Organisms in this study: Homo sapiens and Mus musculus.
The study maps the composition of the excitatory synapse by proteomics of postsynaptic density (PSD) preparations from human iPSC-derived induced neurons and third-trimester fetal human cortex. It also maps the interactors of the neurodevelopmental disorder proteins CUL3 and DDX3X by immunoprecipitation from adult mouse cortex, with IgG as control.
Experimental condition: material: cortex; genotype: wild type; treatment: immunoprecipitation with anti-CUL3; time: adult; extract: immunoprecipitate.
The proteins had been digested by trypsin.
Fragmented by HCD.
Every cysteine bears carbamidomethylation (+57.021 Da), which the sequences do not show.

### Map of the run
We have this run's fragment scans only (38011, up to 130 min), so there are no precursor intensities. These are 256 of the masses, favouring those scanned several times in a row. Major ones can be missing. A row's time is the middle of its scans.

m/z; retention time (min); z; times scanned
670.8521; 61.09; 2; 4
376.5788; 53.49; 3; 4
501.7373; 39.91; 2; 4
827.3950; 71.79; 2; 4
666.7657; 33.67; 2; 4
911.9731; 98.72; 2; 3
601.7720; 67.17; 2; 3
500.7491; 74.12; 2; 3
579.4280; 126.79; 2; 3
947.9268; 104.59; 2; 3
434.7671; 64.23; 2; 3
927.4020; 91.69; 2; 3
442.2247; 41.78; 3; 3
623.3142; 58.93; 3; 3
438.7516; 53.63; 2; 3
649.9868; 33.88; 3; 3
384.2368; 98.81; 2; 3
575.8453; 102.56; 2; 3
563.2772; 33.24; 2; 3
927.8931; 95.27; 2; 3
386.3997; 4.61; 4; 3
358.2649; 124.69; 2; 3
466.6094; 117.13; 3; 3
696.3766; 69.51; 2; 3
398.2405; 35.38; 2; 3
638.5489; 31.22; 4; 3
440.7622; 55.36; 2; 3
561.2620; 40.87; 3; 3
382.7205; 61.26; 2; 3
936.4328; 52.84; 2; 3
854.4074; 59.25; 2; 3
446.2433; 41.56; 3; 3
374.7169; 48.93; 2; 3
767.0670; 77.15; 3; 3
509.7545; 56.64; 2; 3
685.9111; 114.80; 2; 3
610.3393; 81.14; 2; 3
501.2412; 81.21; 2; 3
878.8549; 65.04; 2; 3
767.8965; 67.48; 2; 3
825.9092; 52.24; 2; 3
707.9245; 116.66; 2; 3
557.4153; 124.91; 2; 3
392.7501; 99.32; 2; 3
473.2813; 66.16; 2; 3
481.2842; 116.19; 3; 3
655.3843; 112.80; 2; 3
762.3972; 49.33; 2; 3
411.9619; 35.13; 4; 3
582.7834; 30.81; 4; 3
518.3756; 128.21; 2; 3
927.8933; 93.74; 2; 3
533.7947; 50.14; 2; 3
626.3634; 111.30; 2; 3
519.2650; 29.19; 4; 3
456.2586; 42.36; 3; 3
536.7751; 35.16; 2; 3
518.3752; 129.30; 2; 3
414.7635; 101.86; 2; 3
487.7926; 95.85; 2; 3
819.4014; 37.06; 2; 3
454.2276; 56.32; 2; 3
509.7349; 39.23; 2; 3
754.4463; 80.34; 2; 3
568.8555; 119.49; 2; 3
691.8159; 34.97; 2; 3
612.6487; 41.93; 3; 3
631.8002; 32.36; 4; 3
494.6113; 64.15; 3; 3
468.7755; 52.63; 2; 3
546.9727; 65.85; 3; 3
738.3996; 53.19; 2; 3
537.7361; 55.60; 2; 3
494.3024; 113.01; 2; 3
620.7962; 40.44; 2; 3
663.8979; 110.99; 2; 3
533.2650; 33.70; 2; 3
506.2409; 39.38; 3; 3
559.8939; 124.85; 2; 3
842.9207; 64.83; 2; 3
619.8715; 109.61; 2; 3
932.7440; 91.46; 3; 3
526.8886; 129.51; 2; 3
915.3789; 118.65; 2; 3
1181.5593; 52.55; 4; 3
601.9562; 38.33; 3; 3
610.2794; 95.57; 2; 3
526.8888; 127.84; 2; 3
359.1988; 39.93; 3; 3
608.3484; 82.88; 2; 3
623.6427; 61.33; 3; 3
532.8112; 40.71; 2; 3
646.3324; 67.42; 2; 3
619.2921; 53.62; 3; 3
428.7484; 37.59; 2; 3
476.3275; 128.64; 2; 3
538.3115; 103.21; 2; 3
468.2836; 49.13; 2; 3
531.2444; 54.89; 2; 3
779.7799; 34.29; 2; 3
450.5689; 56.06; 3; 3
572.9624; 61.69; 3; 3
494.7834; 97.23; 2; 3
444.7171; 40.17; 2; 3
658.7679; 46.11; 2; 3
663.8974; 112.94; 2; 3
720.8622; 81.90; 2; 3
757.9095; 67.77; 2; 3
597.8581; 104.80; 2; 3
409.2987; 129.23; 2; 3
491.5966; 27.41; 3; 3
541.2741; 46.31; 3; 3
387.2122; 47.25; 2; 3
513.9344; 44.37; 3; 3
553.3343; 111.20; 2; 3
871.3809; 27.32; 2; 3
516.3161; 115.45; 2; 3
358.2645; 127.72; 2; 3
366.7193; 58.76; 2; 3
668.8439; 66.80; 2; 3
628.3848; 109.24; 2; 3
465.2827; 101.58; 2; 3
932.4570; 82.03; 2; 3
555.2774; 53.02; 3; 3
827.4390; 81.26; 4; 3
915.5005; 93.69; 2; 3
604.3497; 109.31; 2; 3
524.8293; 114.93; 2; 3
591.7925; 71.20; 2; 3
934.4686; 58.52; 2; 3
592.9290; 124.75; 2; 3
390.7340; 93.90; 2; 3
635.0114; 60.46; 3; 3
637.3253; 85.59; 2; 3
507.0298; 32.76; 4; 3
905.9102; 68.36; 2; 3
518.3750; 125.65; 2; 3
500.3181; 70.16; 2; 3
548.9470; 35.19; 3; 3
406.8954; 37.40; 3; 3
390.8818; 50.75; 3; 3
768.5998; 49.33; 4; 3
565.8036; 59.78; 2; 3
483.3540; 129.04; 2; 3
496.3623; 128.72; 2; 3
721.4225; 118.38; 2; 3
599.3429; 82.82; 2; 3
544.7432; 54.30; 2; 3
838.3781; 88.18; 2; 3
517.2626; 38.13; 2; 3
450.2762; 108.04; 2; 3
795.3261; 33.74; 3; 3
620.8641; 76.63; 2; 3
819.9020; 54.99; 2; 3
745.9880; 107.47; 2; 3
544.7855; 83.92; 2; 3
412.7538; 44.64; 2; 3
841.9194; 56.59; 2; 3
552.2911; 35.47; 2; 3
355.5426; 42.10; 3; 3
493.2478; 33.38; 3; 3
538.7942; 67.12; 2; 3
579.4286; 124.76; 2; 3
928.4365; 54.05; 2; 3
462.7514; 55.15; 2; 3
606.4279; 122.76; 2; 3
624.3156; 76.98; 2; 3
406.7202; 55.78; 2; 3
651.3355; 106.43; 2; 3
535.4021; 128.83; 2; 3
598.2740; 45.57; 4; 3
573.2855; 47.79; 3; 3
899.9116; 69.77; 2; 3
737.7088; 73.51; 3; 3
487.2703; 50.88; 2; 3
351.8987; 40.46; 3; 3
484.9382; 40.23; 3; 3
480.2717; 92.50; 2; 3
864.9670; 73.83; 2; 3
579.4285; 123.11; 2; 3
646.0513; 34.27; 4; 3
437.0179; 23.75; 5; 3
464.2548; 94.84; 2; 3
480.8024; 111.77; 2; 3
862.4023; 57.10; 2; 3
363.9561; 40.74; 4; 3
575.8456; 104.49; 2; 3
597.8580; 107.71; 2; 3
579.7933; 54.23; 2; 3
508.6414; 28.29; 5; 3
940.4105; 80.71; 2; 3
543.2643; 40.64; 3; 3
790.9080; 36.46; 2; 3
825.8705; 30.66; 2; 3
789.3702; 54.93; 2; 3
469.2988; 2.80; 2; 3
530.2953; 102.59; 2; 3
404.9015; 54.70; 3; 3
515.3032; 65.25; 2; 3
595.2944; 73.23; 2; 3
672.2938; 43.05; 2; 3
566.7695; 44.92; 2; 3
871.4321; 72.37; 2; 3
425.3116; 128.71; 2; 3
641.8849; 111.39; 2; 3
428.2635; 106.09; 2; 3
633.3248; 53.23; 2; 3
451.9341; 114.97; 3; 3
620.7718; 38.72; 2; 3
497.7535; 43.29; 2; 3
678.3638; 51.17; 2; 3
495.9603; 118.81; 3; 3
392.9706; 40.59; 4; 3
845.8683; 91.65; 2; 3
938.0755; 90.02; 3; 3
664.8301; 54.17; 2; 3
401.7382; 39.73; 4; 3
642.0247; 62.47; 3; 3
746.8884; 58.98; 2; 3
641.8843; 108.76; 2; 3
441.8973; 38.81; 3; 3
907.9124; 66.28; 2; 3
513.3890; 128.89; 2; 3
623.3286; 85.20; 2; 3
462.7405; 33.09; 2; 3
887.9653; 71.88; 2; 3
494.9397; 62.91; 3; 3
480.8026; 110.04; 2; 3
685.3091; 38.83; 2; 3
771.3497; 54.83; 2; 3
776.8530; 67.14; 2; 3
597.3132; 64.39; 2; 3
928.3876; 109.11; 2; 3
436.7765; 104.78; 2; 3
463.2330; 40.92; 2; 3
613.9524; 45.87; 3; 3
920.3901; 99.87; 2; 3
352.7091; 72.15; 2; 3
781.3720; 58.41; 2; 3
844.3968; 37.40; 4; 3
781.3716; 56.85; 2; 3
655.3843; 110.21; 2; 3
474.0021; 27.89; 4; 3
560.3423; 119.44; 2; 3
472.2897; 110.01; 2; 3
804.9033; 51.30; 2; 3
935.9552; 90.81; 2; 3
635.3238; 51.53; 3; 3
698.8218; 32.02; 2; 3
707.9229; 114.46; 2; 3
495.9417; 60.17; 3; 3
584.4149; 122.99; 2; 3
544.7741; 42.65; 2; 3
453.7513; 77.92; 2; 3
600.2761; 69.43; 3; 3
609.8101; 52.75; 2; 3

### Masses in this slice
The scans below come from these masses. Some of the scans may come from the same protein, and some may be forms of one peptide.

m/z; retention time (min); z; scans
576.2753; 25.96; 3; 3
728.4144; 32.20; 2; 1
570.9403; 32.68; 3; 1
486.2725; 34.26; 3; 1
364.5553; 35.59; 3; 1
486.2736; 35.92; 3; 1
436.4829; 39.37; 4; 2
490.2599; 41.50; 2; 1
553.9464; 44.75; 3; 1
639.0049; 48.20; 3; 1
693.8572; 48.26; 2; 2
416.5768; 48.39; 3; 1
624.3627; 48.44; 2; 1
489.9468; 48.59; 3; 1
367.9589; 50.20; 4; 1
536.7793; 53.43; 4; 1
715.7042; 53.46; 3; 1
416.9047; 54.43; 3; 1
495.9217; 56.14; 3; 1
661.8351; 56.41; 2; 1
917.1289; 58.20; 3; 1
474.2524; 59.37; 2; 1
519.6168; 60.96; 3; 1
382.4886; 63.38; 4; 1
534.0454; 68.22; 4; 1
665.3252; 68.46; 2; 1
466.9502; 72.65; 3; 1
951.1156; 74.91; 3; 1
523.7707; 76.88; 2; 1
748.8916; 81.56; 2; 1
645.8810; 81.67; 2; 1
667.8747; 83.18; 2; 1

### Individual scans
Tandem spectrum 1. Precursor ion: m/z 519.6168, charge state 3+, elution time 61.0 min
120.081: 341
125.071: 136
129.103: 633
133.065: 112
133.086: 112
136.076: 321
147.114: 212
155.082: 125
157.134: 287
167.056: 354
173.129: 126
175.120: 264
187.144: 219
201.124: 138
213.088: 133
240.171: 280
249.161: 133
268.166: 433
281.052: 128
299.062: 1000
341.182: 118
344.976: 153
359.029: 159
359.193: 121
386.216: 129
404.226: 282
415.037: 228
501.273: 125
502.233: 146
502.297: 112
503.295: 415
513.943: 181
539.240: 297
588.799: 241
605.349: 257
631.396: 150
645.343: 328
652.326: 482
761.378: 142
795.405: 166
Peptide call: [Delta:H(2)C(2)]-LQLSEEEAKVATGR (very low, 35%)
Explained peaks:
268.166 → b2
503.295 → y5
645.343 → y12(2+)
404.226 → y4
240.171 → a2
175.120 → y1
588.799 → y11(2+)
513.943 → prec-NH3(3+)
631.396 → y6
386.216 → y4-H2O

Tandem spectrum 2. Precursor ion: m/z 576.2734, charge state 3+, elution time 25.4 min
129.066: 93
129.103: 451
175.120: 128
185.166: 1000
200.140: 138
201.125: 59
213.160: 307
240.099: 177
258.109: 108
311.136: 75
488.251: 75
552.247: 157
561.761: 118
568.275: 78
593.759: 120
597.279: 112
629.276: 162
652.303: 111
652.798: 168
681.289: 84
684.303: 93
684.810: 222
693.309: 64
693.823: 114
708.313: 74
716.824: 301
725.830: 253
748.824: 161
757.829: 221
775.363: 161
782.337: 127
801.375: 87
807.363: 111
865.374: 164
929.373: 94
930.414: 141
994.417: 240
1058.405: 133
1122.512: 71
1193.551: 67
Peptide call: IVEQAKEM[Oxidation]TETM[Oxidation]ER (very high, 99%)
Explained peaks:
185.166 → a2
213.160 → b2
725.830 → y12-CH4SO(2+)
994.417 → y8-CH4SO
757.829 → y12(2+)
240.099 → internal-EQ-H2O
865.374 → y7-CH4SO
629.276 → y10(2+)
748.824 → y12-H2O(2+)
775.363 → y13-CH4SO(2+)
552.247 → y4
200.140 → internal-AK
175.120 → y1
782.337 → y6
593.759 → y9(2+)
561.761 → y9-CH4SO(2+)
597.279 → y10-CH4SO(2+)
807.363 → y13(2+)
258.109 → internal-EQ
929.373 → y7
684.303 → y11-H2O(2+)
681.289 → y5
488.251 → y4-CH4SO
1122.512 → y9-CH4SO
1193.551 → y10-CH4SO
693.309 → y11(2+)

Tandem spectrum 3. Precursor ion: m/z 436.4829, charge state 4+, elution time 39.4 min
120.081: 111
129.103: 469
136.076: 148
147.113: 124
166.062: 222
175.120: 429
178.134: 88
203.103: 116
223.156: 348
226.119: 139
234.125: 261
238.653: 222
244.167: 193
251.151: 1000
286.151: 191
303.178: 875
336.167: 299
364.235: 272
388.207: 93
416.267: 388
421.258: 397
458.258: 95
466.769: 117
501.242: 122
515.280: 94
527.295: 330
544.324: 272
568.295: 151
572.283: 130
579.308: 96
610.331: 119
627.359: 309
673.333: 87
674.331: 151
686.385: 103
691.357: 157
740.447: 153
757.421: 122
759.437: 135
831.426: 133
Peptide call: LHIGM[Oxidation]ENKIM[Oxidation]QLQR (very high, 99%)
Explained peaks:
251.151 → b2
303.178 → y2
175.120 → y1
421.258 → b4
416.267 → y3
223.156 → a2
527.295 → y4-NH3
627.359 → y5-CH4SO
364.235 → b3
544.324 → y4
286.151 → y2-NH3
691.357 → y5
740.447 → y6-CH4SO
568.295 → b5
674.331 → y5-NH3
466.769 → y7(2+)
579.308 → y9-H2O(2+)
458.258 → y7-NH3(2+)
515.280 → y8-NH3(2+)

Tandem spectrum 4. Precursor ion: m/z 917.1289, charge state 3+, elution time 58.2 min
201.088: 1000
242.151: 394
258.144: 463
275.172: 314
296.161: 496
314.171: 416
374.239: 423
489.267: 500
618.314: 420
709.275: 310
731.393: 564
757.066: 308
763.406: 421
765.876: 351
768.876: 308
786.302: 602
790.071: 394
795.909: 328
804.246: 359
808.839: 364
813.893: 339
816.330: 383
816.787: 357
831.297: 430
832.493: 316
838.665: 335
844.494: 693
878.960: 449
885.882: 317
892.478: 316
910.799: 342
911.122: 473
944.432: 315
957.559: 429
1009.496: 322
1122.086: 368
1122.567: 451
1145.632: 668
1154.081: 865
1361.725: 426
Peptide call: EAIQPKDDKNTM[Oxidation]TDSTILLEDVQK selected as M+1 (high, 85%) or EAIQP[Oxidation]KDDKNTMTDSTILLEDVQK selected as M+1 (very low, 15%)
Explained peaks for the first candidate:
201.088 → b2
1154.081 → y20(2+)
844.494 → y7
1145.632 → y10
731.393 → y6
489.267 → y4
296.161 → b3-H2O
911.122 → prec-NH3(3+)
258.144 → y2-NH3
957.559 → y8
1361.725 → y12
374.239 → y3
618.314 → y5
314.171 → b3
242.151 → internal-IQ
910.799 → prec-H2O(3+)
1009.496 → b18(2+)
944.432 → b17-NH3(2+)
275.172 → y2

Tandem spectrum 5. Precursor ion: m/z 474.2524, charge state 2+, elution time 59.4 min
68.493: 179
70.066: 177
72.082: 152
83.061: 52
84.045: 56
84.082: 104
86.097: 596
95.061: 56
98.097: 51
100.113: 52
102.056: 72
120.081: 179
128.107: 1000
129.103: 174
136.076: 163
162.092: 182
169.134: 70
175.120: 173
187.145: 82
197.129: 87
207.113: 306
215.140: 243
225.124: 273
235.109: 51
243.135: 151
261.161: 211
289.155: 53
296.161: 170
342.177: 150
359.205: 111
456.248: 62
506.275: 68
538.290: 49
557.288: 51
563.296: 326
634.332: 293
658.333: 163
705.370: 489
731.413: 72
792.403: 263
Peptide call: [Acetyl]-ISAAGFPSR (high, 85%)
Explained peaks:
128.107 → a1
86.097 → immonium L/I
705.370 → y7
563.296 → y5
634.332 → y6
225.124 → b2-H2O
792.403 → y8
215.140 → a2
120.081 → immonium F
70.066 → immonium P
175.120 → y1
296.161 → b3-H2O
243.135 → b2
342.177 → y3-NH3
359.205 → y3
506.275 → y4

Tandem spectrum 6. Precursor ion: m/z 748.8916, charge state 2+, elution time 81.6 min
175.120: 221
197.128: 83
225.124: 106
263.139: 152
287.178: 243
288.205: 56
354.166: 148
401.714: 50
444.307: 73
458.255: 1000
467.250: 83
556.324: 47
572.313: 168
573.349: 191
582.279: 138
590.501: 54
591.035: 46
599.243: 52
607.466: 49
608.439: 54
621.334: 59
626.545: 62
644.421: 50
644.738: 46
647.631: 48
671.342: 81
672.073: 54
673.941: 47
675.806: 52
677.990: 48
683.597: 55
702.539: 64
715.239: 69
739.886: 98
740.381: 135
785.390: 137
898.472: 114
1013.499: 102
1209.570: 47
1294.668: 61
Peptide call: [Gln->pyro-Glu]-QLELDLNDERLR (very high, 99%)
Explained peaks:
458.255 → y7(2+)
175.120 → y1
573.349 → y4
572.313 → y9(2+)
354.166 → b3
582.279 → b5
785.390 → y6-NH3
740.381 → prec-NH3(2+)
898.472 → y7-NH3
225.124 → b2
1013.499 → y8-NH3
739.886 → prec-H2O(2+)
467.250 → b4
197.128 → a2
444.307 → y3
288.205 → y2
401.714 → y6(2+)
1209.570 → b10
556.324 → y4-NH3

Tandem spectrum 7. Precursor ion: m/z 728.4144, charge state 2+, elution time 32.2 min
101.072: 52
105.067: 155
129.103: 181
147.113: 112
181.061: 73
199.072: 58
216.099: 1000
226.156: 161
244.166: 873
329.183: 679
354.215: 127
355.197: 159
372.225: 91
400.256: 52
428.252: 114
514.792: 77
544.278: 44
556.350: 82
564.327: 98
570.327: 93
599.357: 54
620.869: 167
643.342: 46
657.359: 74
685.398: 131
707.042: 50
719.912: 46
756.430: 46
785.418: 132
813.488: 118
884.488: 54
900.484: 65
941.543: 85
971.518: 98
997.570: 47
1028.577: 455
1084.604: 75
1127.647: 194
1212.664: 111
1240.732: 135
Peptide call: SQLVSQKEAIQPK (very high, 99%)
Explained peaks:
216.099 → b2
244.166 → y2
329.183 → b3
1028.577 → y9
1127.647 → y10
129.103 → y1-H2O
620.869 → y11(2+)
226.156 → y2-H2O
355.197 → y3-NH3
1240.732 → y11
354.215 → y3-H2O
813.488 → y7
428.252 → b4
147.113 → y1
1212.664 → b11
971.518 → b9
564.327 → y10(2+)
372.225 → y3
941.543 → y8
556.350 → y5
514.792 → y9(2+)
1084.604 → b10
900.484 → b8
199.072 → b2-NH3
400.256 → a4
101.072 → immonium Q
643.342 → b6

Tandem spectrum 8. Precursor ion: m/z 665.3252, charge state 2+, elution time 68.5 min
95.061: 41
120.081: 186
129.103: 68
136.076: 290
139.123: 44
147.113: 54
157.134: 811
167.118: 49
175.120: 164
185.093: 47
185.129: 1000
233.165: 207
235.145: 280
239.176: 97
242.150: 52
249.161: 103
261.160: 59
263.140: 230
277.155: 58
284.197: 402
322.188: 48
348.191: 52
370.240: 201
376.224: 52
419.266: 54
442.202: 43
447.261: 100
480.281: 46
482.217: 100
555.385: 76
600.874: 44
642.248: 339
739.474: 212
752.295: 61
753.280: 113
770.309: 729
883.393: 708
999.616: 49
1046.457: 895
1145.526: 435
Peptide call: AIVYLQCCFR (very high, 99%)
Explained peaks:
185.129 → b2
1046.457 → y7
157.134 → a2
770.309 → y5
883.393 → y6
1145.526 → y8
284.197 → b3
642.248 → y4
136.076 → immonium Y
235.145 → internal-VY-CO
263.140 → internal-VY
120.081 → immonium F
175.120 → y1
753.280 → y5-NH3
249.161 → internal-YL-CO
482.217 → y3
447.261 → b4
277.155 → internal-YL
419.266 → a4
376.224 → internal-IVY
242.150 → internal-LQ
167.118 → b2-H2O
322.188 → y2
442.202 → y6(2+)

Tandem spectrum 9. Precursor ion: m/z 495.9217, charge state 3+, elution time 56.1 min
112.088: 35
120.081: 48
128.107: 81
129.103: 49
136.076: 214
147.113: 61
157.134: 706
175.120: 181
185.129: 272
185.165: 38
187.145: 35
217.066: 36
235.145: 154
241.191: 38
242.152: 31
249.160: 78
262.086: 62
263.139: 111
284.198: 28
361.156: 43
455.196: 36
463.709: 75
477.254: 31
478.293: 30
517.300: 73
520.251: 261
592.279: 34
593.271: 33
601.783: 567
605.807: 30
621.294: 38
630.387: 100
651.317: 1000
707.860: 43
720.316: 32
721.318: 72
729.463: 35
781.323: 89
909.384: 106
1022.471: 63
Compared with scan 8, the neutral mass is about 156.11 Da heavier. Recurring here: scan 8's b2, b3 and y1. Shifted by that mass, divided by the ion's charge: that scan's y2 to 478.293 (y3 here), y6(2+) to 520.251 (y7(2+) here).
Peptide call: AIVYLQCCFRR (very high, 99%)
Explained peaks:
651.317 → y9(2+)
157.134 → a2
601.783 → y8(2+)
185.129 → b2
520.251 → y7(2+)
136.076 → immonium Y
175.120 → y1
235.145 → internal-VY-CO
263.139 → internal-VY
909.384 → y6-NH3
781.323 → y5-NH3
463.709 → y6(2+)
1022.471 → y7-NH3
120.081 → immonium F
707.860 → y10(2+)
621.294 → y4-NH3
455.196 → y6-NH3(2+)
112.088 → immonium R-NH3
593.271 → y8-NH3(2+)
242.152 → internal-LQ
478.293 → y3
284.198 → b3

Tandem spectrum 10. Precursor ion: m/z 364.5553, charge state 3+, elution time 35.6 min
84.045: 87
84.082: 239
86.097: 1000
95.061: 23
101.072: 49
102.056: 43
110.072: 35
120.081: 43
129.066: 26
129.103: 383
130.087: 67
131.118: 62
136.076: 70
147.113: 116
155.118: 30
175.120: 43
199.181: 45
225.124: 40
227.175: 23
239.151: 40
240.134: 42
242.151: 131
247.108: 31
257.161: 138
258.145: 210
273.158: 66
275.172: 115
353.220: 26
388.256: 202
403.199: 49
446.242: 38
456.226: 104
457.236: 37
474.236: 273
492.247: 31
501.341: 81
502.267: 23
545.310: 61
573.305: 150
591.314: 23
Peptide call: EYKAVIIQK (very high, 99%)
Explained peaks:
86.097 → immonium L/I
129.103 → y1-H2O
474.236 → b4-H2O
84.082 → immonium K-NH3
258.145 → y2-NH3
388.256 → y3
573.305 → b5-H2O
257.161 → y2-H2O
242.151 → internal-IQ
147.113 → y1
275.172 → y2
84.045 → immonium E-H2O
501.341 → y4
136.076 → immonium Y
130.087 → y1-NH3
101.072 → immonium Q
403.199 → b3-H2O
199.181 → internal-II-CO
102.056 → a1
492.247 → b4
591.314 → b5
227.175 → internal-II

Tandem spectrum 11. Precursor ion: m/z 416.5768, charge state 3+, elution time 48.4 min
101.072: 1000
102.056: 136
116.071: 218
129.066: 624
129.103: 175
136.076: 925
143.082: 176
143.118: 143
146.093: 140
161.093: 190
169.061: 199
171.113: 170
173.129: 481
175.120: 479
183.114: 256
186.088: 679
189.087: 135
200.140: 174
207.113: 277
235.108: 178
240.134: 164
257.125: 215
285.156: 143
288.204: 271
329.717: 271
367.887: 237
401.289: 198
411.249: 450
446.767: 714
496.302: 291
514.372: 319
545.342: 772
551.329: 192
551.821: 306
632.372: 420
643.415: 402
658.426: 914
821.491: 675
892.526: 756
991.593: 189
Peptide call: AGQVAYLEKLR (very high, 99%)
Explained peaks:
101.072 → a2
136.076 → immonium Y
658.426 → y5
545.342 → y4
892.526 → y7
446.767 → y7(2+)
186.088 → internal-GQ
821.491 → y6
129.066 → b2
175.120 → y1
411.249 → y6(2+)
551.821 → y9-NH3(2+)
496.302 → y8(2+)
207.113 → internal-AY-CO
288.204 → y2
329.717 → y5(2+)
257.125 → b3
551.329 → y9-H2O(2+)
991.593 → y8
235.108 → internal-AY
200.140 → y3-NH3(2+)
171.113 → internal-VA
143.118 → internal-VA-CO
285.156 → internal-GQV
102.056 → immonium E

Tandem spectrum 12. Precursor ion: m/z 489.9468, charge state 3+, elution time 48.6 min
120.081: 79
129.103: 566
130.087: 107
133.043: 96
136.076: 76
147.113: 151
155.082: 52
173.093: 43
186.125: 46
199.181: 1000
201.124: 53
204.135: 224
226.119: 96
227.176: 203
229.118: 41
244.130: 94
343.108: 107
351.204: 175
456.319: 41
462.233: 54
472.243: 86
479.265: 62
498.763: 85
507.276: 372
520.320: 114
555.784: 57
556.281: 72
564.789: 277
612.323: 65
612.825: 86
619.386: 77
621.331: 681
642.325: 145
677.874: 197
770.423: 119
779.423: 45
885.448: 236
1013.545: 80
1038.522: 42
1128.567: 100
Peptide call: LILDKDKYQFGK (very high, 99%)
Explained peaks:
199.181 → a2
621.331 → y10(2+)
129.103 → y1-H2O
507.276 → y8(2+)
564.789 → y9(2+)
885.448 → y7
204.135 → y2
227.176 → b2
677.874 → y11(2+)
351.204 → y3
147.113 → y1
642.325 → y5
770.423 → y6
130.087 → y1-NH3
1128.567 → y9
244.130 → internal-DK
612.825 → y10-H2O(2+)+i
472.243 → internal-LDKD
498.763 → y8-NH3(2+)
1013.545 → y8
120.081 → immonium F
136.076 → immonium Y
556.281 → y9-NH3(2+)
612.323 → y10-H2O(2+)
479.265 → y4
555.784 → y9-H2O(2+)
462.233 → y4-NH3
201.124 → internal-LD-CO
186.125 → y2-H2O
229.118 → internal-LD

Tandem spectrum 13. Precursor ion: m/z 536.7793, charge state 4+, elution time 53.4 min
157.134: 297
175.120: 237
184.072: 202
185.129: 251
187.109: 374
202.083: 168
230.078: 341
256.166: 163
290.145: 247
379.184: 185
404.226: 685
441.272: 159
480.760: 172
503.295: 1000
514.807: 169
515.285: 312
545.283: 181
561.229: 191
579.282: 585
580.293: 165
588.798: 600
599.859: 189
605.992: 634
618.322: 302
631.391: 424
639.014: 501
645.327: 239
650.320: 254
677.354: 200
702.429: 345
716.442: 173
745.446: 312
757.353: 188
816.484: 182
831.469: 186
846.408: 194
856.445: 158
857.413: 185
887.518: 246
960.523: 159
Peptide call: NDVERLQLSEEEAKVATGR (very high, 99%)
Explained peaks:
503.295 → y5
404.226 → y4
605.992 → y16(3+)
588.798 → y11(2+)
639.014 → y17(3+)
631.391 → y6
702.429 → y7
230.078 → b2
175.120 → y1
677.354 → y18(3+)
757.353 → b13(2+)
831.469 → y8
545.283 → y10(2+)
480.760 → y9(2+)
202.083 → a2
960.523 → y9

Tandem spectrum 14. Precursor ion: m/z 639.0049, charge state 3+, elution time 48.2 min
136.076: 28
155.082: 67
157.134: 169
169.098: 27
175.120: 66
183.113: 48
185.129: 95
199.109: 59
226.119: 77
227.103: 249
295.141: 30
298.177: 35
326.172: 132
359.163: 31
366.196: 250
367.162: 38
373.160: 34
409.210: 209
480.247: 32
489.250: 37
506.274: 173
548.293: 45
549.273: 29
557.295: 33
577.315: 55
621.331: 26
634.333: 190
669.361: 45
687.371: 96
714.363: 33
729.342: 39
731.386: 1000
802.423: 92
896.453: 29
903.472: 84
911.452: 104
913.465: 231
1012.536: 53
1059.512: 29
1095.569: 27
Peptide call: ALSEKSAPEVTAPGAPAYR (very high, 99%)
Explained peaks:
731.386 → y7
366.196 → y7(2+)
227.103 → internal-PE
913.465 → b9
634.333 → y6
506.274 → y4
157.134 → a2
326.172 → internal-PEV
687.371 → b7
185.129 → b2
802.423 → y8
903.472 → y9
226.119 → internal-APG
155.082 → internal-PG
175.120 → y1
199.109 → internal-PE-CO
577.315 → y5
1012.536 → b10
548.293 → b11-H2O(2+)
669.361 → b7-H2O
489.250 → y4-NH3
557.295 → b11(2+)
714.363 → y7-NH3
136.076 → immonium Y
1095.569 → b11-H2O
169.098 → internal-AP

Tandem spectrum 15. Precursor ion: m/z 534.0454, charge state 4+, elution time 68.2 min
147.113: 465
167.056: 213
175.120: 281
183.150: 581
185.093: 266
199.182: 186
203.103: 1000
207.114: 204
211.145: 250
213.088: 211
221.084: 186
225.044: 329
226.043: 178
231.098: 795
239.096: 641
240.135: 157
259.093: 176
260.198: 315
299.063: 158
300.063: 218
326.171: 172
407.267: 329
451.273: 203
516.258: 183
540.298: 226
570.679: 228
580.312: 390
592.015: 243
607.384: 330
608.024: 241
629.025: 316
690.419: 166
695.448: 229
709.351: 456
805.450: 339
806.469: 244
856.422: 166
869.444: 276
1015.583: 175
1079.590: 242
Peptide call: TEEPIEKKVPLDM[Oxidation]SLFLK (high, 90%)
Explained peaks:
203.103 → a2
231.098 → b2
147.113 → y1
805.450 → y7-CH4SO
607.384 → y5
407.267 → y3
260.198 → y2
869.444 → y7
592.015 → y15(3+)
1079.590 → y9
695.448 → internal-PIEKKV
540.298 → y9(2+)
213.088 → b2-H2O
1015.583 → y9-CH4SO
326.171 → internal-PLD
690.419 → y6-CH4SO

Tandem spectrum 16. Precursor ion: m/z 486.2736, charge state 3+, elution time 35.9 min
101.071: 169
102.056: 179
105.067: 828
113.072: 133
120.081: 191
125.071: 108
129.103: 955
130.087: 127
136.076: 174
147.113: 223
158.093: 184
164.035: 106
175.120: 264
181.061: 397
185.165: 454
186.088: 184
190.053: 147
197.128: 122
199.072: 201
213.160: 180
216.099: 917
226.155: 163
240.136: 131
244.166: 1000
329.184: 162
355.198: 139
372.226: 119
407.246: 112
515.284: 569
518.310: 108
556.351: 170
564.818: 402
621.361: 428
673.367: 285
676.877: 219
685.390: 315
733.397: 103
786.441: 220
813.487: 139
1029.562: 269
Relative to scan 7, the neutral mass is about 0.98 Da heavier. Recurring here: that scan's b2, b3, y1, y2, y3, y5 and y7. Shifted by that mass, divided by the ion's charge: that scan's y9 to 1029.562, y10(2+) to 564.818, y11(2+) to 621.361.
Peptide call: SQLVSQ[Deamidated]KEAIQPK (low, 50%)
Explained peaks:
244.166 → y2
129.103 → y1-H2O
216.099 → b2
515.284 → b5
185.165 → internal-LV-CO
621.361 → y11(2+)
564.818 → y10(2+)
685.390 → y6
1029.562 → y9
147.113 → y1
676.877 → y12-NH3(2+)
199.072 → b2-NH3
213.160 → internal-LV
102.056 → immonium E
556.351 → y5
101.071 → immonium Q
226.155 → y2-H2O
329.184 → b3
813.487 → y7
355.198 → y3-NH3
130.087 → y1-NH3
372.226 → y3
407.246 → y7(2+)

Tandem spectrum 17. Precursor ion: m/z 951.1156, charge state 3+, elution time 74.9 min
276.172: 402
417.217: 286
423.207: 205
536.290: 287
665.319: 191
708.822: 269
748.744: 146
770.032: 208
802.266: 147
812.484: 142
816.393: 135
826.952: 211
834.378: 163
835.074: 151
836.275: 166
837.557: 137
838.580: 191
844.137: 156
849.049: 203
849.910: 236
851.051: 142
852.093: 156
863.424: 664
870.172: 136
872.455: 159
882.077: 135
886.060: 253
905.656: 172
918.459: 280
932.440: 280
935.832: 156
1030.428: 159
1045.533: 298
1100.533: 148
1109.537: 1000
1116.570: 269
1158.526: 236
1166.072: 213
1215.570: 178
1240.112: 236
Peptide call: FKM[Oxidation]LPELFQDDEKAIS[Phospho]PTSATSSGR (high, 90%)
Explained peaks:
1109.537 → y21-H3PO4(2+)
863.424 → y9
276.172 → b2
1045.533 → y11-H3PO4
536.290 → b4
918.459 → prec-H3PO4(3+)
932.440 → y10-H3PO4
1116.570 → y12-H3PO4
1158.526 → y21(2+)
1166.072 → y22-H3PO4(2+)
423.207 → b3
665.319 → y7
1030.428 → y10

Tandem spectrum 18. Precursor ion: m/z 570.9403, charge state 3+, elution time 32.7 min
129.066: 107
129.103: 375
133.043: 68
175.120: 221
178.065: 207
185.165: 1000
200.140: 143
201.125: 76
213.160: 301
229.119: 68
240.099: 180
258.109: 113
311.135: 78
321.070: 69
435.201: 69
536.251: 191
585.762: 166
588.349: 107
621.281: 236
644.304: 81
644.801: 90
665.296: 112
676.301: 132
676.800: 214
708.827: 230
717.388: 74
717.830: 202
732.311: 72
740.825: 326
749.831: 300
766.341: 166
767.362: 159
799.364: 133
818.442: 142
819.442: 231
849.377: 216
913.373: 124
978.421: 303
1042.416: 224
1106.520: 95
Against scan 2, the neutral mass is about 16.00 Da lighter. Recurring here: that scan's b2 and y1. Moved by the same mass, divided by the ion's charge: that scan's y4 to 536.251, y5 to 665.296, y6 to 766.341, y7 to 913.373, y9(2+) to 585.762.
Peptide call: IVEQAKEM[Oxidation]TETMER (very high, 99%)
Explained peaks:
185.165 → a2
740.825 → y12-H2O(2+)
978.421 → y8-CH4SO
213.160 → b2
749.831 → y12(2+)
621.281 → y10(2+)
1042.416 → y8
175.120 → y1
849.377 → y7-CH4SO
676.800 → y11-NH3(2+)
717.830 → y12-CH4SO(2+)
536.251 → y4
240.099 → internal-EQ-H2O
585.762 → y9(2+)
766.341 → y6
767.362 → y13-CH4SO(2+)
200.140 → internal-AK
799.364 → y13(2+)
676.301 → y11-H2O(2+)
913.373 → y7
258.109 → internal-EQ
665.296 → y5
1106.520 → y9-CH4SO
201.125 → internal-VE-CO
435.201 → y3
229.119 → internal-VE

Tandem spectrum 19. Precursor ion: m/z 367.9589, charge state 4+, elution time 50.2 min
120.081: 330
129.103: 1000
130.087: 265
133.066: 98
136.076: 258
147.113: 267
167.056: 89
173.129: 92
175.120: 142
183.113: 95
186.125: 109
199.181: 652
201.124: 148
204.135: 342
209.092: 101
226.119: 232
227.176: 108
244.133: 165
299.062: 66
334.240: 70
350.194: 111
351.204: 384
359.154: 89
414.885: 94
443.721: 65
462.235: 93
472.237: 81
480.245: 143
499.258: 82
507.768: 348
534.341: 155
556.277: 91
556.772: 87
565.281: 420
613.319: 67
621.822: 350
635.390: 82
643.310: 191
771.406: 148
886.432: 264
Against scan 12, this peptide measures about 0.99 Da heavier. Recurring here: scan 12's b2, y1, y2 and y3. Shifted by that mass, divided by the ion's charge: that scan's y4 to 480.245, y5 to 643.310, y6 to 771.406, y7 to 886.432, y8(2+) to 507.768.
Peptide call: LILDKDKYQ[Deamidated]FGK (very high, 99%)
Explained peaks:
129.103 → y1-H2O
199.181 → a2
565.281 → y9(2+)
351.204 → y3
621.822 → y10(2+)
507.768 → y8(2+)
204.135 → y2
120.081 → immonium F
147.113 → y1
130.087 → y1-NH3
886.432 → y7
136.076 → immonium Y
643.310 → y5
771.406 → y6
480.245 → y4
186.125 → y2-H2O
227.176 → b2
414.885 → y10(3+)
462.235 → y4-H2O
556.277 → y9-H2O(2+)
359.154 → internal-DKD
556.772 → y9-NH3(2+)
499.258 → y8-NH3(2+)
443.721 → y7(2+)

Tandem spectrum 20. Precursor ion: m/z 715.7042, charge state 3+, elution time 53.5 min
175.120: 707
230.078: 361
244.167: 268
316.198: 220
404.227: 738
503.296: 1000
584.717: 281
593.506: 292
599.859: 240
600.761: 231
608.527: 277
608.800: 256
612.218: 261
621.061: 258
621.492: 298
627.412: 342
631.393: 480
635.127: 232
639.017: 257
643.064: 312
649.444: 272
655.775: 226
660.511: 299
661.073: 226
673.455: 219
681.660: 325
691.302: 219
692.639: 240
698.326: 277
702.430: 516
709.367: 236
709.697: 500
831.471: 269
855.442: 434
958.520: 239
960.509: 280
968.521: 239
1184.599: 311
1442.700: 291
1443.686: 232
Peptide call: NDVERLQLSEEEAKVATGR selected as M+1 (very high, 99%)
Explained peaks:
503.296 → y5
404.227 → y4
175.120 → y1
702.430 → y7
709.697 → prec-NH3(3+)
631.393 → y6
855.442 → b7
230.078 → b2
1184.599 → b10
1442.700 → b12
960.509 → y9
831.471 → y8
639.017 → y17(3+)
968.521 → b8
709.367 → y13(2+)
316.198 → y6(2+)

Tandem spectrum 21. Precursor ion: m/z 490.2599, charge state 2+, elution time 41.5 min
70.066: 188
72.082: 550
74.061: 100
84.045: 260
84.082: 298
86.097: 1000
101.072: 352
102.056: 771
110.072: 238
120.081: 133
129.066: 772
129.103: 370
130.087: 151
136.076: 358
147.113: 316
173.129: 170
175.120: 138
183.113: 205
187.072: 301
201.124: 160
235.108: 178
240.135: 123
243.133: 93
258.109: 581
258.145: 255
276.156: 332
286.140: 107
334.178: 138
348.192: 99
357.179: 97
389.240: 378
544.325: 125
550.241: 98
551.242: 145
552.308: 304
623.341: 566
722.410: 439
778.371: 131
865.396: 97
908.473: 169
Peptide call: AGQ[Deamidated]VAYLEK (very high, 99%)
Explained peaks:
86.097 → immonium L/I
129.066 → b2
102.056 → immonium E
258.109 → b3
623.341 → y5
72.082 → immonium V
722.410 → y6
389.240 → y3
129.103 → y1-H2O
136.076 → immonium Y
101.072 → a2
276.156 → y2
147.113 → y1
552.308 → y4
187.072 → internal-GQ[Deamidated]
84.082 → immonium K-NH3
84.045 → immonium E-H2O
258.145 → y2-H2O
235.108 → internal-AY
908.473 → y8
130.087 → y1-NH3
334.178 → internal-VAY
286.140 → internal-GQ[Deamidated]V
348.192 → internal-AYL
357.179 → b4
243.133 → internal-LE

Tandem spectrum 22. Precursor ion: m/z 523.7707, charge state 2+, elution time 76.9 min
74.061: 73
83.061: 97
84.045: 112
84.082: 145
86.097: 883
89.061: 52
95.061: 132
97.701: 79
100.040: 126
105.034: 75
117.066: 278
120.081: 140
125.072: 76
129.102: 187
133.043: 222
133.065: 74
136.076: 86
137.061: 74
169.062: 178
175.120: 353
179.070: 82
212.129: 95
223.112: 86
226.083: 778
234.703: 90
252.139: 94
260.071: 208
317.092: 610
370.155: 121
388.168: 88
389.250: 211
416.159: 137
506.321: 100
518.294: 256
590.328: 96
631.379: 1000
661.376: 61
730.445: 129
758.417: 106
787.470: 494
Peptide call: [Formyl]-ACGVLETIR (high, 90%)
Explained peaks:
631.379 → y5
86.097 → immonium L/I
317.092 → b3
787.470 → y7
175.120 → y1
518.294 → y4
133.043 → immonium C(cam)
389.250 → y3
260.071 → b2
416.159 → b4
730.445 → y6
100.040 → b1
84.045 → immonium E-H2O
388.168 → a4
74.061 → immonium T

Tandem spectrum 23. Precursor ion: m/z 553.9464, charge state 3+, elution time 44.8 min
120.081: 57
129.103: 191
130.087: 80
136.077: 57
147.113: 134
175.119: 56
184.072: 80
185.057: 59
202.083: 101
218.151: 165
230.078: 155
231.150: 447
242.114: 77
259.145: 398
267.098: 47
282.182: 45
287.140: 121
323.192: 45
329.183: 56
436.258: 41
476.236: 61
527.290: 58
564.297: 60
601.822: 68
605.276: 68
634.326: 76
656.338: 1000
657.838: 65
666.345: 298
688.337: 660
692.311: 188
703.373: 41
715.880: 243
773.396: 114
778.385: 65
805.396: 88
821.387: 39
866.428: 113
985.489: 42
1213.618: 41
Peptide call: NDVERLQLSEEEAK (very high, 99%)
Explained peaks:
666.345 → y11(2+)
715.880 → y12(2+)
129.103 → y1-H2O
692.311 → y6
218.151 → y2
230.078 → b2
147.113 → y1
773.396 → y13(2+)
202.083 → a2
805.396 → y7
130.087 → y1-NH3
601.822 → y10(2+)
605.276 → y5
657.838 → y11-NH3(2+)
476.236 → y4
329.183 → y3-H2O

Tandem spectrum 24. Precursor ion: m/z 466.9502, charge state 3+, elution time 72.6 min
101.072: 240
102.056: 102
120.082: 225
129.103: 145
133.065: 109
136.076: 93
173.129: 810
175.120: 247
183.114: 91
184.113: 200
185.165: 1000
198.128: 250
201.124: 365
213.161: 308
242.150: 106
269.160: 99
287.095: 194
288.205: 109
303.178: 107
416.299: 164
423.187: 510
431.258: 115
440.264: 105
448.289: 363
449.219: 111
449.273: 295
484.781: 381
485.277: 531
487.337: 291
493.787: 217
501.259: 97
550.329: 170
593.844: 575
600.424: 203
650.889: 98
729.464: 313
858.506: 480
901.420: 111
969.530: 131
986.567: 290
Peptide call: VLSLQEEIAKLR (very high, 99%)
Explained peaks:
185.165 → a2
173.129 → internal-LS-CO
593.844 → y10(2+)
485.277 → y8-NH3(2+)
858.506 → y7
484.781 → y8-H2O(2+)
201.124 → internal-LS
729.464 → y6
213.161 → b2
487.337 → y4
986.567 → y8
175.120 → y1
101.072 → immonium Q
493.787 → y8(2+)
600.424 → y5
550.329 → y9(2+)
416.299 → y3
288.205 → y2
242.150 → internal-LQ
102.056 → immonium E
183.114 → internal-LS-H2O

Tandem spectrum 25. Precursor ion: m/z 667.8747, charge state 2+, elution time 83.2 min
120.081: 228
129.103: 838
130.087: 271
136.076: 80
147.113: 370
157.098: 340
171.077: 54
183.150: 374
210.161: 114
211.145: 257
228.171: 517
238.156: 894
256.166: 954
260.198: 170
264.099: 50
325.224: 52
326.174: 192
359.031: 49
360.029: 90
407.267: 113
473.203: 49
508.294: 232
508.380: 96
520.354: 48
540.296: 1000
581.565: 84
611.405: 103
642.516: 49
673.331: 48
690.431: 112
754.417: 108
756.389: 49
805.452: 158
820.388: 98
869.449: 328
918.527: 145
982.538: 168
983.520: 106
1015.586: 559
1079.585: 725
Compared with scan 15, the neutral mass is about 798.42 Da lighter. Shared peaks include scan 15's y1, y2, y3, y7, y9 and y9(2+).
Peptide call: [Formyl]-KVPLDM[Oxidation]SLFLK (moderate, 80%) or K[Formyl]VPLDM[Oxidation]SLFLK (very low, 10%)
Explained peaks for the first candidate:
540.296 → y9(2+)
256.166 → b2
238.156 → b2-H2O
129.103 → a1
1079.585 → y9
1015.586 → y9-CH4SO
228.171 → a2
183.150 → internal-PL-CO
147.113 → y1
157.098 → b1
869.449 → y7
130.087 → y1-NH3
211.145 → internal-PL
508.294 → y9-CH4SO(2+)
120.081 → immonium F
326.174 → internal-PLD
260.198 → y2
982.538 → y8
805.452 → y7-CH4SO
918.527 → y8-CH4SO
407.267 → y3
754.417 → y6
325.224 → a3
520.354 → y4

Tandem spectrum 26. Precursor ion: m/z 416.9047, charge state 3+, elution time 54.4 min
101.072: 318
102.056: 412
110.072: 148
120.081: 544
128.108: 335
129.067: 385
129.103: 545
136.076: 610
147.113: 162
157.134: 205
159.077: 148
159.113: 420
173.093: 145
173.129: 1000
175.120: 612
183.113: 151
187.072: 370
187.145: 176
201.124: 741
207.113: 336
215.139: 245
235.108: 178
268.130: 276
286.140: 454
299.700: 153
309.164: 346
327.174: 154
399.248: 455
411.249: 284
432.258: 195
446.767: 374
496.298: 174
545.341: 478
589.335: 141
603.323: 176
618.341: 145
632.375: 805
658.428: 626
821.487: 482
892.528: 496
Compared with scan 11, the neutral mass is about 0.98 Da heavier. Recurring here: that scan's y1, y4, y5, y6, y6(2+), y7, y7(2+) and y8(2+).
Peptide call: AGQ[Deamidated]VAYLEKLR (very high, 98%)
Explained peaks:
658.428 → y5
175.120 → y1
136.076 → immonium Y
892.528 → y7
821.487 → y6
545.341 → y4
286.140 → internal-GQ[Deamidated]V
102.056 → immonium E
129.067 → b2
446.767 → y7(2+)
101.072 → a2
411.249 → y6(2+)
496.298 → y8(2+)
589.335 → y10(2+)

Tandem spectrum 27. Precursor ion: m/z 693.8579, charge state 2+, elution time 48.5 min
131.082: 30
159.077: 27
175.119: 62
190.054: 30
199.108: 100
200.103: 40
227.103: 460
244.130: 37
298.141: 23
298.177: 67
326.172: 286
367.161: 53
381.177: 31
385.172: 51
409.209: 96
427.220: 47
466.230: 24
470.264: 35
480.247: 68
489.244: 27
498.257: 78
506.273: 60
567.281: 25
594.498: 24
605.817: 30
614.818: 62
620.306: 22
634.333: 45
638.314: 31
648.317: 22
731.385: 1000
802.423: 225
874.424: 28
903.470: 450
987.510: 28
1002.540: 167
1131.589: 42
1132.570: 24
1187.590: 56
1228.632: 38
Relative to scan 14, this peptide measures about 528.29 Da lighter. Shared peaks include that scan's y1, y4, y6, y7, y8 and y9. Moved by the same mass: scan 14's b7 to 159.077 (b2 here), b9 to 385.172 (b4 here).
Peptide call: SAPEVTAPGAPAYR (very high, 99%)
Explained peaks:
731.385 → y7
227.103 → internal-PE
903.470 → y9
326.172 → internal-PEV
802.423 → y8
1002.540 → y10
199.108 → internal-PE-CO
498.257 → internal-PEVTA
175.119 → y1
614.818 → y12(2+)
506.273 → y4
367.161 → b4-H2O
385.172 → b4
427.220 → internal-PEVT
634.333 → y6
1131.589 → y11
1228.632 → y12
638.314 → b7-H2O
131.082 → a2
605.817 → y12-H2O(2+)
159.077 → b2
489.244 → y4-NH3
567.281 → b6-H2O
466.230 → b5-H2O
298.141 → internal-APE

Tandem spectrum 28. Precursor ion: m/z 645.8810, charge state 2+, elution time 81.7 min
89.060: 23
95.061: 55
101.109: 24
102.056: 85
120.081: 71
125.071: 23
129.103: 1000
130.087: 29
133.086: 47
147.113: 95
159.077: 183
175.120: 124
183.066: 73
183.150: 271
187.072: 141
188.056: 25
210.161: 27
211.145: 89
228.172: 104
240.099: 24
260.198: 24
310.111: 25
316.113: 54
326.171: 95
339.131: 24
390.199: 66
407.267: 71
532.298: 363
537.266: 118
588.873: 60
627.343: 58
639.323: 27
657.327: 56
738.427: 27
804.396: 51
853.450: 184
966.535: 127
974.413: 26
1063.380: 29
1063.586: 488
Relative to scan 15, the neutral mass is about 842.41 Da lighter. Shared peaks include that scan's y1, y2 and y3.
Peptide call: KVPLDMSLFLK (very high, 99%)
Explained peaks:
129.103 → y1-H2O
1063.586 → y9
532.298 → y9(2+)
853.450 → y7
966.535 → y8
228.172 → b2
326.171 → internal-PLD
147.113 → y1
211.145 → b2-NH3
407.267 → y3
120.081 → immonium F
657.327 → internal-PLDMSL
130.087 → y1-NH3
210.161 → b2-H2O
738.427 → y6
260.198 → y2
101.109 → a1

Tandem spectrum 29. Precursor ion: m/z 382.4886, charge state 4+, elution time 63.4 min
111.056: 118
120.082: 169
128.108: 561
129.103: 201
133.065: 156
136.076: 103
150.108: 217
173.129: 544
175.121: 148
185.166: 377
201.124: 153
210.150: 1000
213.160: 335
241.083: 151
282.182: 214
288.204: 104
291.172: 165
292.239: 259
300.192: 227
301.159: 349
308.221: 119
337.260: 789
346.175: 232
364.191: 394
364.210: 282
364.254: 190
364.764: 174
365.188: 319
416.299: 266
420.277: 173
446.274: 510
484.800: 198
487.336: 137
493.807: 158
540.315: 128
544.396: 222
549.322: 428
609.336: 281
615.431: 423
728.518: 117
Against scan 24, this peptide measures about 128.10 Da heavier. The peaks in common include that scan's b2. Moved by the same mass: that scan's y2 to 416.299 (y3 here), y3 to 544.396 (y4 here), y4 to 615.431 (y5 here), y5 to 728.518 (y6 here).
Peptide call: VLSLQEEIAKLRK (very high, 99%)
Explained peaks:
549.322 → y9-NH3(2+)
615.431 → y5
185.166 → a2
213.160 → b2
416.299 → y3
300.192 → b3
544.396 → y4
282.182 → b3-H2O
129.103 → y1-H2O
484.800 → y8-H2O(2+)
364.764 → y6(2+)
420.277 → y7-H2O(2+)
493.807 → y8(2+)
308.221 → y5(2+)
728.518 → y6

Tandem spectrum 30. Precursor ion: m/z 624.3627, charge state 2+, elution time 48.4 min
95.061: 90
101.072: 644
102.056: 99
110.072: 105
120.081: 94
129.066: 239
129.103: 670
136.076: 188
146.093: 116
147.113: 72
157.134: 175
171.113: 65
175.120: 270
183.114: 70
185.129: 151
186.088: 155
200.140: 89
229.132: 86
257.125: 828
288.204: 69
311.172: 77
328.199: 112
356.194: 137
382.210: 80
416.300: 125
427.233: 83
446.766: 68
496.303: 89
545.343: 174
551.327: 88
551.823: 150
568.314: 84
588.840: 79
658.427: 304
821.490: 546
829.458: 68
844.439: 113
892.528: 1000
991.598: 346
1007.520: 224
The same neutral mass as scan 11, at another charge and at about the same time. Recurring here: scan 11's y2, y4, y5, y6, y7, y7(2+), y8 and y8(2+).
Peptide call: AGQVAYLEKLR (very high, 99%)
Explained peaks:
892.528 → y7
257.125 → b3
101.072 → a2
821.490 → y6
991.598 → y8
658.427 → y5
175.120 → y1
129.066 → b2
136.076 → immonium Y
545.343 → y4
186.088 → internal-GQ
551.823 → y9-NH3(2+)
356.194 → b4
416.300 → y3
328.199 → a4
102.056 → immonium E
496.303 → y8(2+)
551.327 → y9-H2O(2+)
229.132 → a3
427.233 → b5
588.840 → y10(2+)
288.204 → y2
446.766 → y7(2+)
171.113 → internal-VA

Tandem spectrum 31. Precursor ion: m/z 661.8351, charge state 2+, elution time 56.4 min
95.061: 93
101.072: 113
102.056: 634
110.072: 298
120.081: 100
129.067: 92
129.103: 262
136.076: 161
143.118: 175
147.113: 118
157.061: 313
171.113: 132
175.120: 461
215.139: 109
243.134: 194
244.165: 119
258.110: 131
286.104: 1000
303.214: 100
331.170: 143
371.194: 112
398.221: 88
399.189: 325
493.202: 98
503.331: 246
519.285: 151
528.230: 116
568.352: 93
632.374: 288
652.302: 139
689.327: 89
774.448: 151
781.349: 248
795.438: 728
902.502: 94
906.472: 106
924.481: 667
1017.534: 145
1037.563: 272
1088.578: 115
Peptide call: [Formyl]-GAELEYESLKR (high, 85%)
Explained peaks:
286.104 → b3
795.438 → y6
924.481 → y7
102.056 → immonium E
175.120 → y1
399.189 → b4
157.061 → b2
632.374 → y5
1037.563 → y8
503.331 → y4
243.134 → internal-EL
136.076 → immonium Y
519.285 → y8(2+)
258.110 → a3
528.230 → b5
371.194 → a4
215.139 → internal-EL-CO
906.472 → y7-H2O
303.214 → y2
129.067 → a2
398.221 → y6(2+)

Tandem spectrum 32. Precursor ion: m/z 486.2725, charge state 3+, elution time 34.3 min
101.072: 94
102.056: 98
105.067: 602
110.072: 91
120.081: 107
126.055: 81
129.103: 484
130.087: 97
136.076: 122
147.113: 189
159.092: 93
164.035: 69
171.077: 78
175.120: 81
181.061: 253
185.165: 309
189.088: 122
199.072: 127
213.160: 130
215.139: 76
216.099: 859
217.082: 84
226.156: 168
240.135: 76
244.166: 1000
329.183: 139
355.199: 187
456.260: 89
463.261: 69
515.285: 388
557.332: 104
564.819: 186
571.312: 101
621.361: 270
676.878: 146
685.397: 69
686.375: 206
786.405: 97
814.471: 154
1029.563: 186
Against scan 7, the neutral mass is about 0.98 Da heavier. Shared peaks include that scan's b2, b3, y1 and y2. Moved by the same mass, divided by the ion's charge: scan 7's y5 to 557.332, y7 to 814.471, y9 to 1029.563, y10(2+) to 564.819, y11(2+) to 621.361.
Peptide call: SQLVSQKEAIQ[Deamidated]PK (high, 95%)
Explained peaks:
244.166 → y2
216.099 → b2
129.103 → y1-H2O
515.285 → b5
185.165 → internal-LV-CO
621.361 → y11(2+)
686.375 → y6
147.113 → y1
355.199 → y3-H2O
1029.563 → y9
564.819 → y10(2+)
226.156 → y2-H2O
814.471 → y7
676.878 → y12-NH3(2+)
329.183 → b3
213.160 → internal-LV
199.072 → b2-NH3
557.332 → y5
102.056 → immonium E
130.087 → y1-NH3
101.072 → immonium Q
685.397 → y12(2+)

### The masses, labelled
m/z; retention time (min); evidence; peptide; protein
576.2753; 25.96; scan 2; IVEQAKEM[Oxidation]TETM[Oxidation]ER; Myo5a
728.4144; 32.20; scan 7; SQLVSQKEAIQPK; Myo5a
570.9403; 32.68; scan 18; IVEQAKEM[Oxidation]TETMER; Myo5a
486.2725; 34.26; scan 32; SQLVSQKEAIQ[Deamidated]PK; Myo5a
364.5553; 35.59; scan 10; EYKAVIIQK; Myo5a
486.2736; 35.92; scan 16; SQLVSQ[Deamidated]KEAIQPK (uncertain); Myo5a, if the peptide is right
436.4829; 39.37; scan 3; LHIGM[Oxidation]ENKIM[Oxidation]QLQR; Myo5a
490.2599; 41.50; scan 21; AGQ[Deamidated]VAYLEK; Myo5a (or a close relative)
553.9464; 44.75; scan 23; NDVERLQLSEEEAK; Myo5a
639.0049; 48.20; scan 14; ALSEKSAPEVTAPGAPAYR; Myo5a
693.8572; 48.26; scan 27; SAPEVTAPGAPAYR; Myo5a
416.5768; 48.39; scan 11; AGQVAYLEKLR; Myo5a (or a close relative)
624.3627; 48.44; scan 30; AGQVAYLEKLR; Myo5a (or a close relative)
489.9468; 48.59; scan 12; LILDKDKYQFGK; Myo5a
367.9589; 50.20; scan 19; LILDKDKYQ[Deamidated]FGK; Myo5a
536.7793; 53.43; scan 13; NDVERLQLSEEEAKVATGR; Myo5a
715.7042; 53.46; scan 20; NDVERLQLSEEEAKVATGR selected as M+1; Myo5a
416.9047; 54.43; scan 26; AGQ[Deamidated]VAYLEKLR; Myo5a (or a close relative)
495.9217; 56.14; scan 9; AIVYLQCCFRR; Myo5a
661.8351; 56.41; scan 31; [Formyl]-GAELEYESLKR; Myo5a
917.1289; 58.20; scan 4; EAIQPKDDKNTM[Oxidation]TDSTILLEDVQK selected as M+1 (site uncertain); Myo5a
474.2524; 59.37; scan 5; [Acetyl]-ISAAGFPSR; Myo5a
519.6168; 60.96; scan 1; [Delta:H(2)C(2)]-LQLSEEEAKVATGR (only a guess); Myo5a, if the peptide is right
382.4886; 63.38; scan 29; VLSLQEEIAKLRK; Myo5a
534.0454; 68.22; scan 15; TEEPIEKKVPLDM[Oxidation]SLFLK; Myo5a
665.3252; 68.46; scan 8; AIVYLQCCFR; Myo5a
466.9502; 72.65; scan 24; VLSLQEEIAKLR; Myo5a
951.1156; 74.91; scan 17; FKM[Oxidation]LPELFQDDEKAIS[Phospho]PTSATSSGR; Myo5a
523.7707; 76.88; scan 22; [Formyl]-ACGVLETIR; Myo5a (or a close relative)
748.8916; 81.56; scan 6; [Gln->pyro-Glu]-QLELDLNDERLR; Myo5a
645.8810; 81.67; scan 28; KVPLDMSLFLK; Myo5a
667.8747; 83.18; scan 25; [Formyl]-KVPLDM[Oxidation]SLFLK (site uncertain); Myo5a

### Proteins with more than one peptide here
- Scans 2, 3, 4, 5, 6, 7, 8, 9, 10, 11, 12, 13, 14, 15, 17, 18, 19, 20, 21, 22, 23, 24, 25, 26, 27, 28, 29, 30, 31 and 32: 23 peptides of Unconventional myosin-Va (Myo5a, Q99104). These scans cover residues 585-609, 683-700, 734-745, 752-762, 863-871, 888-898, 921-934, 966-997, 1045-1058, 1066-1077, 1140-1157, 1198-1208, 1228-1246 and 1271-1301 of its 1853 residues. 3 of the peptides could also come from a close relative. Scans 1 and 16 may belong here too.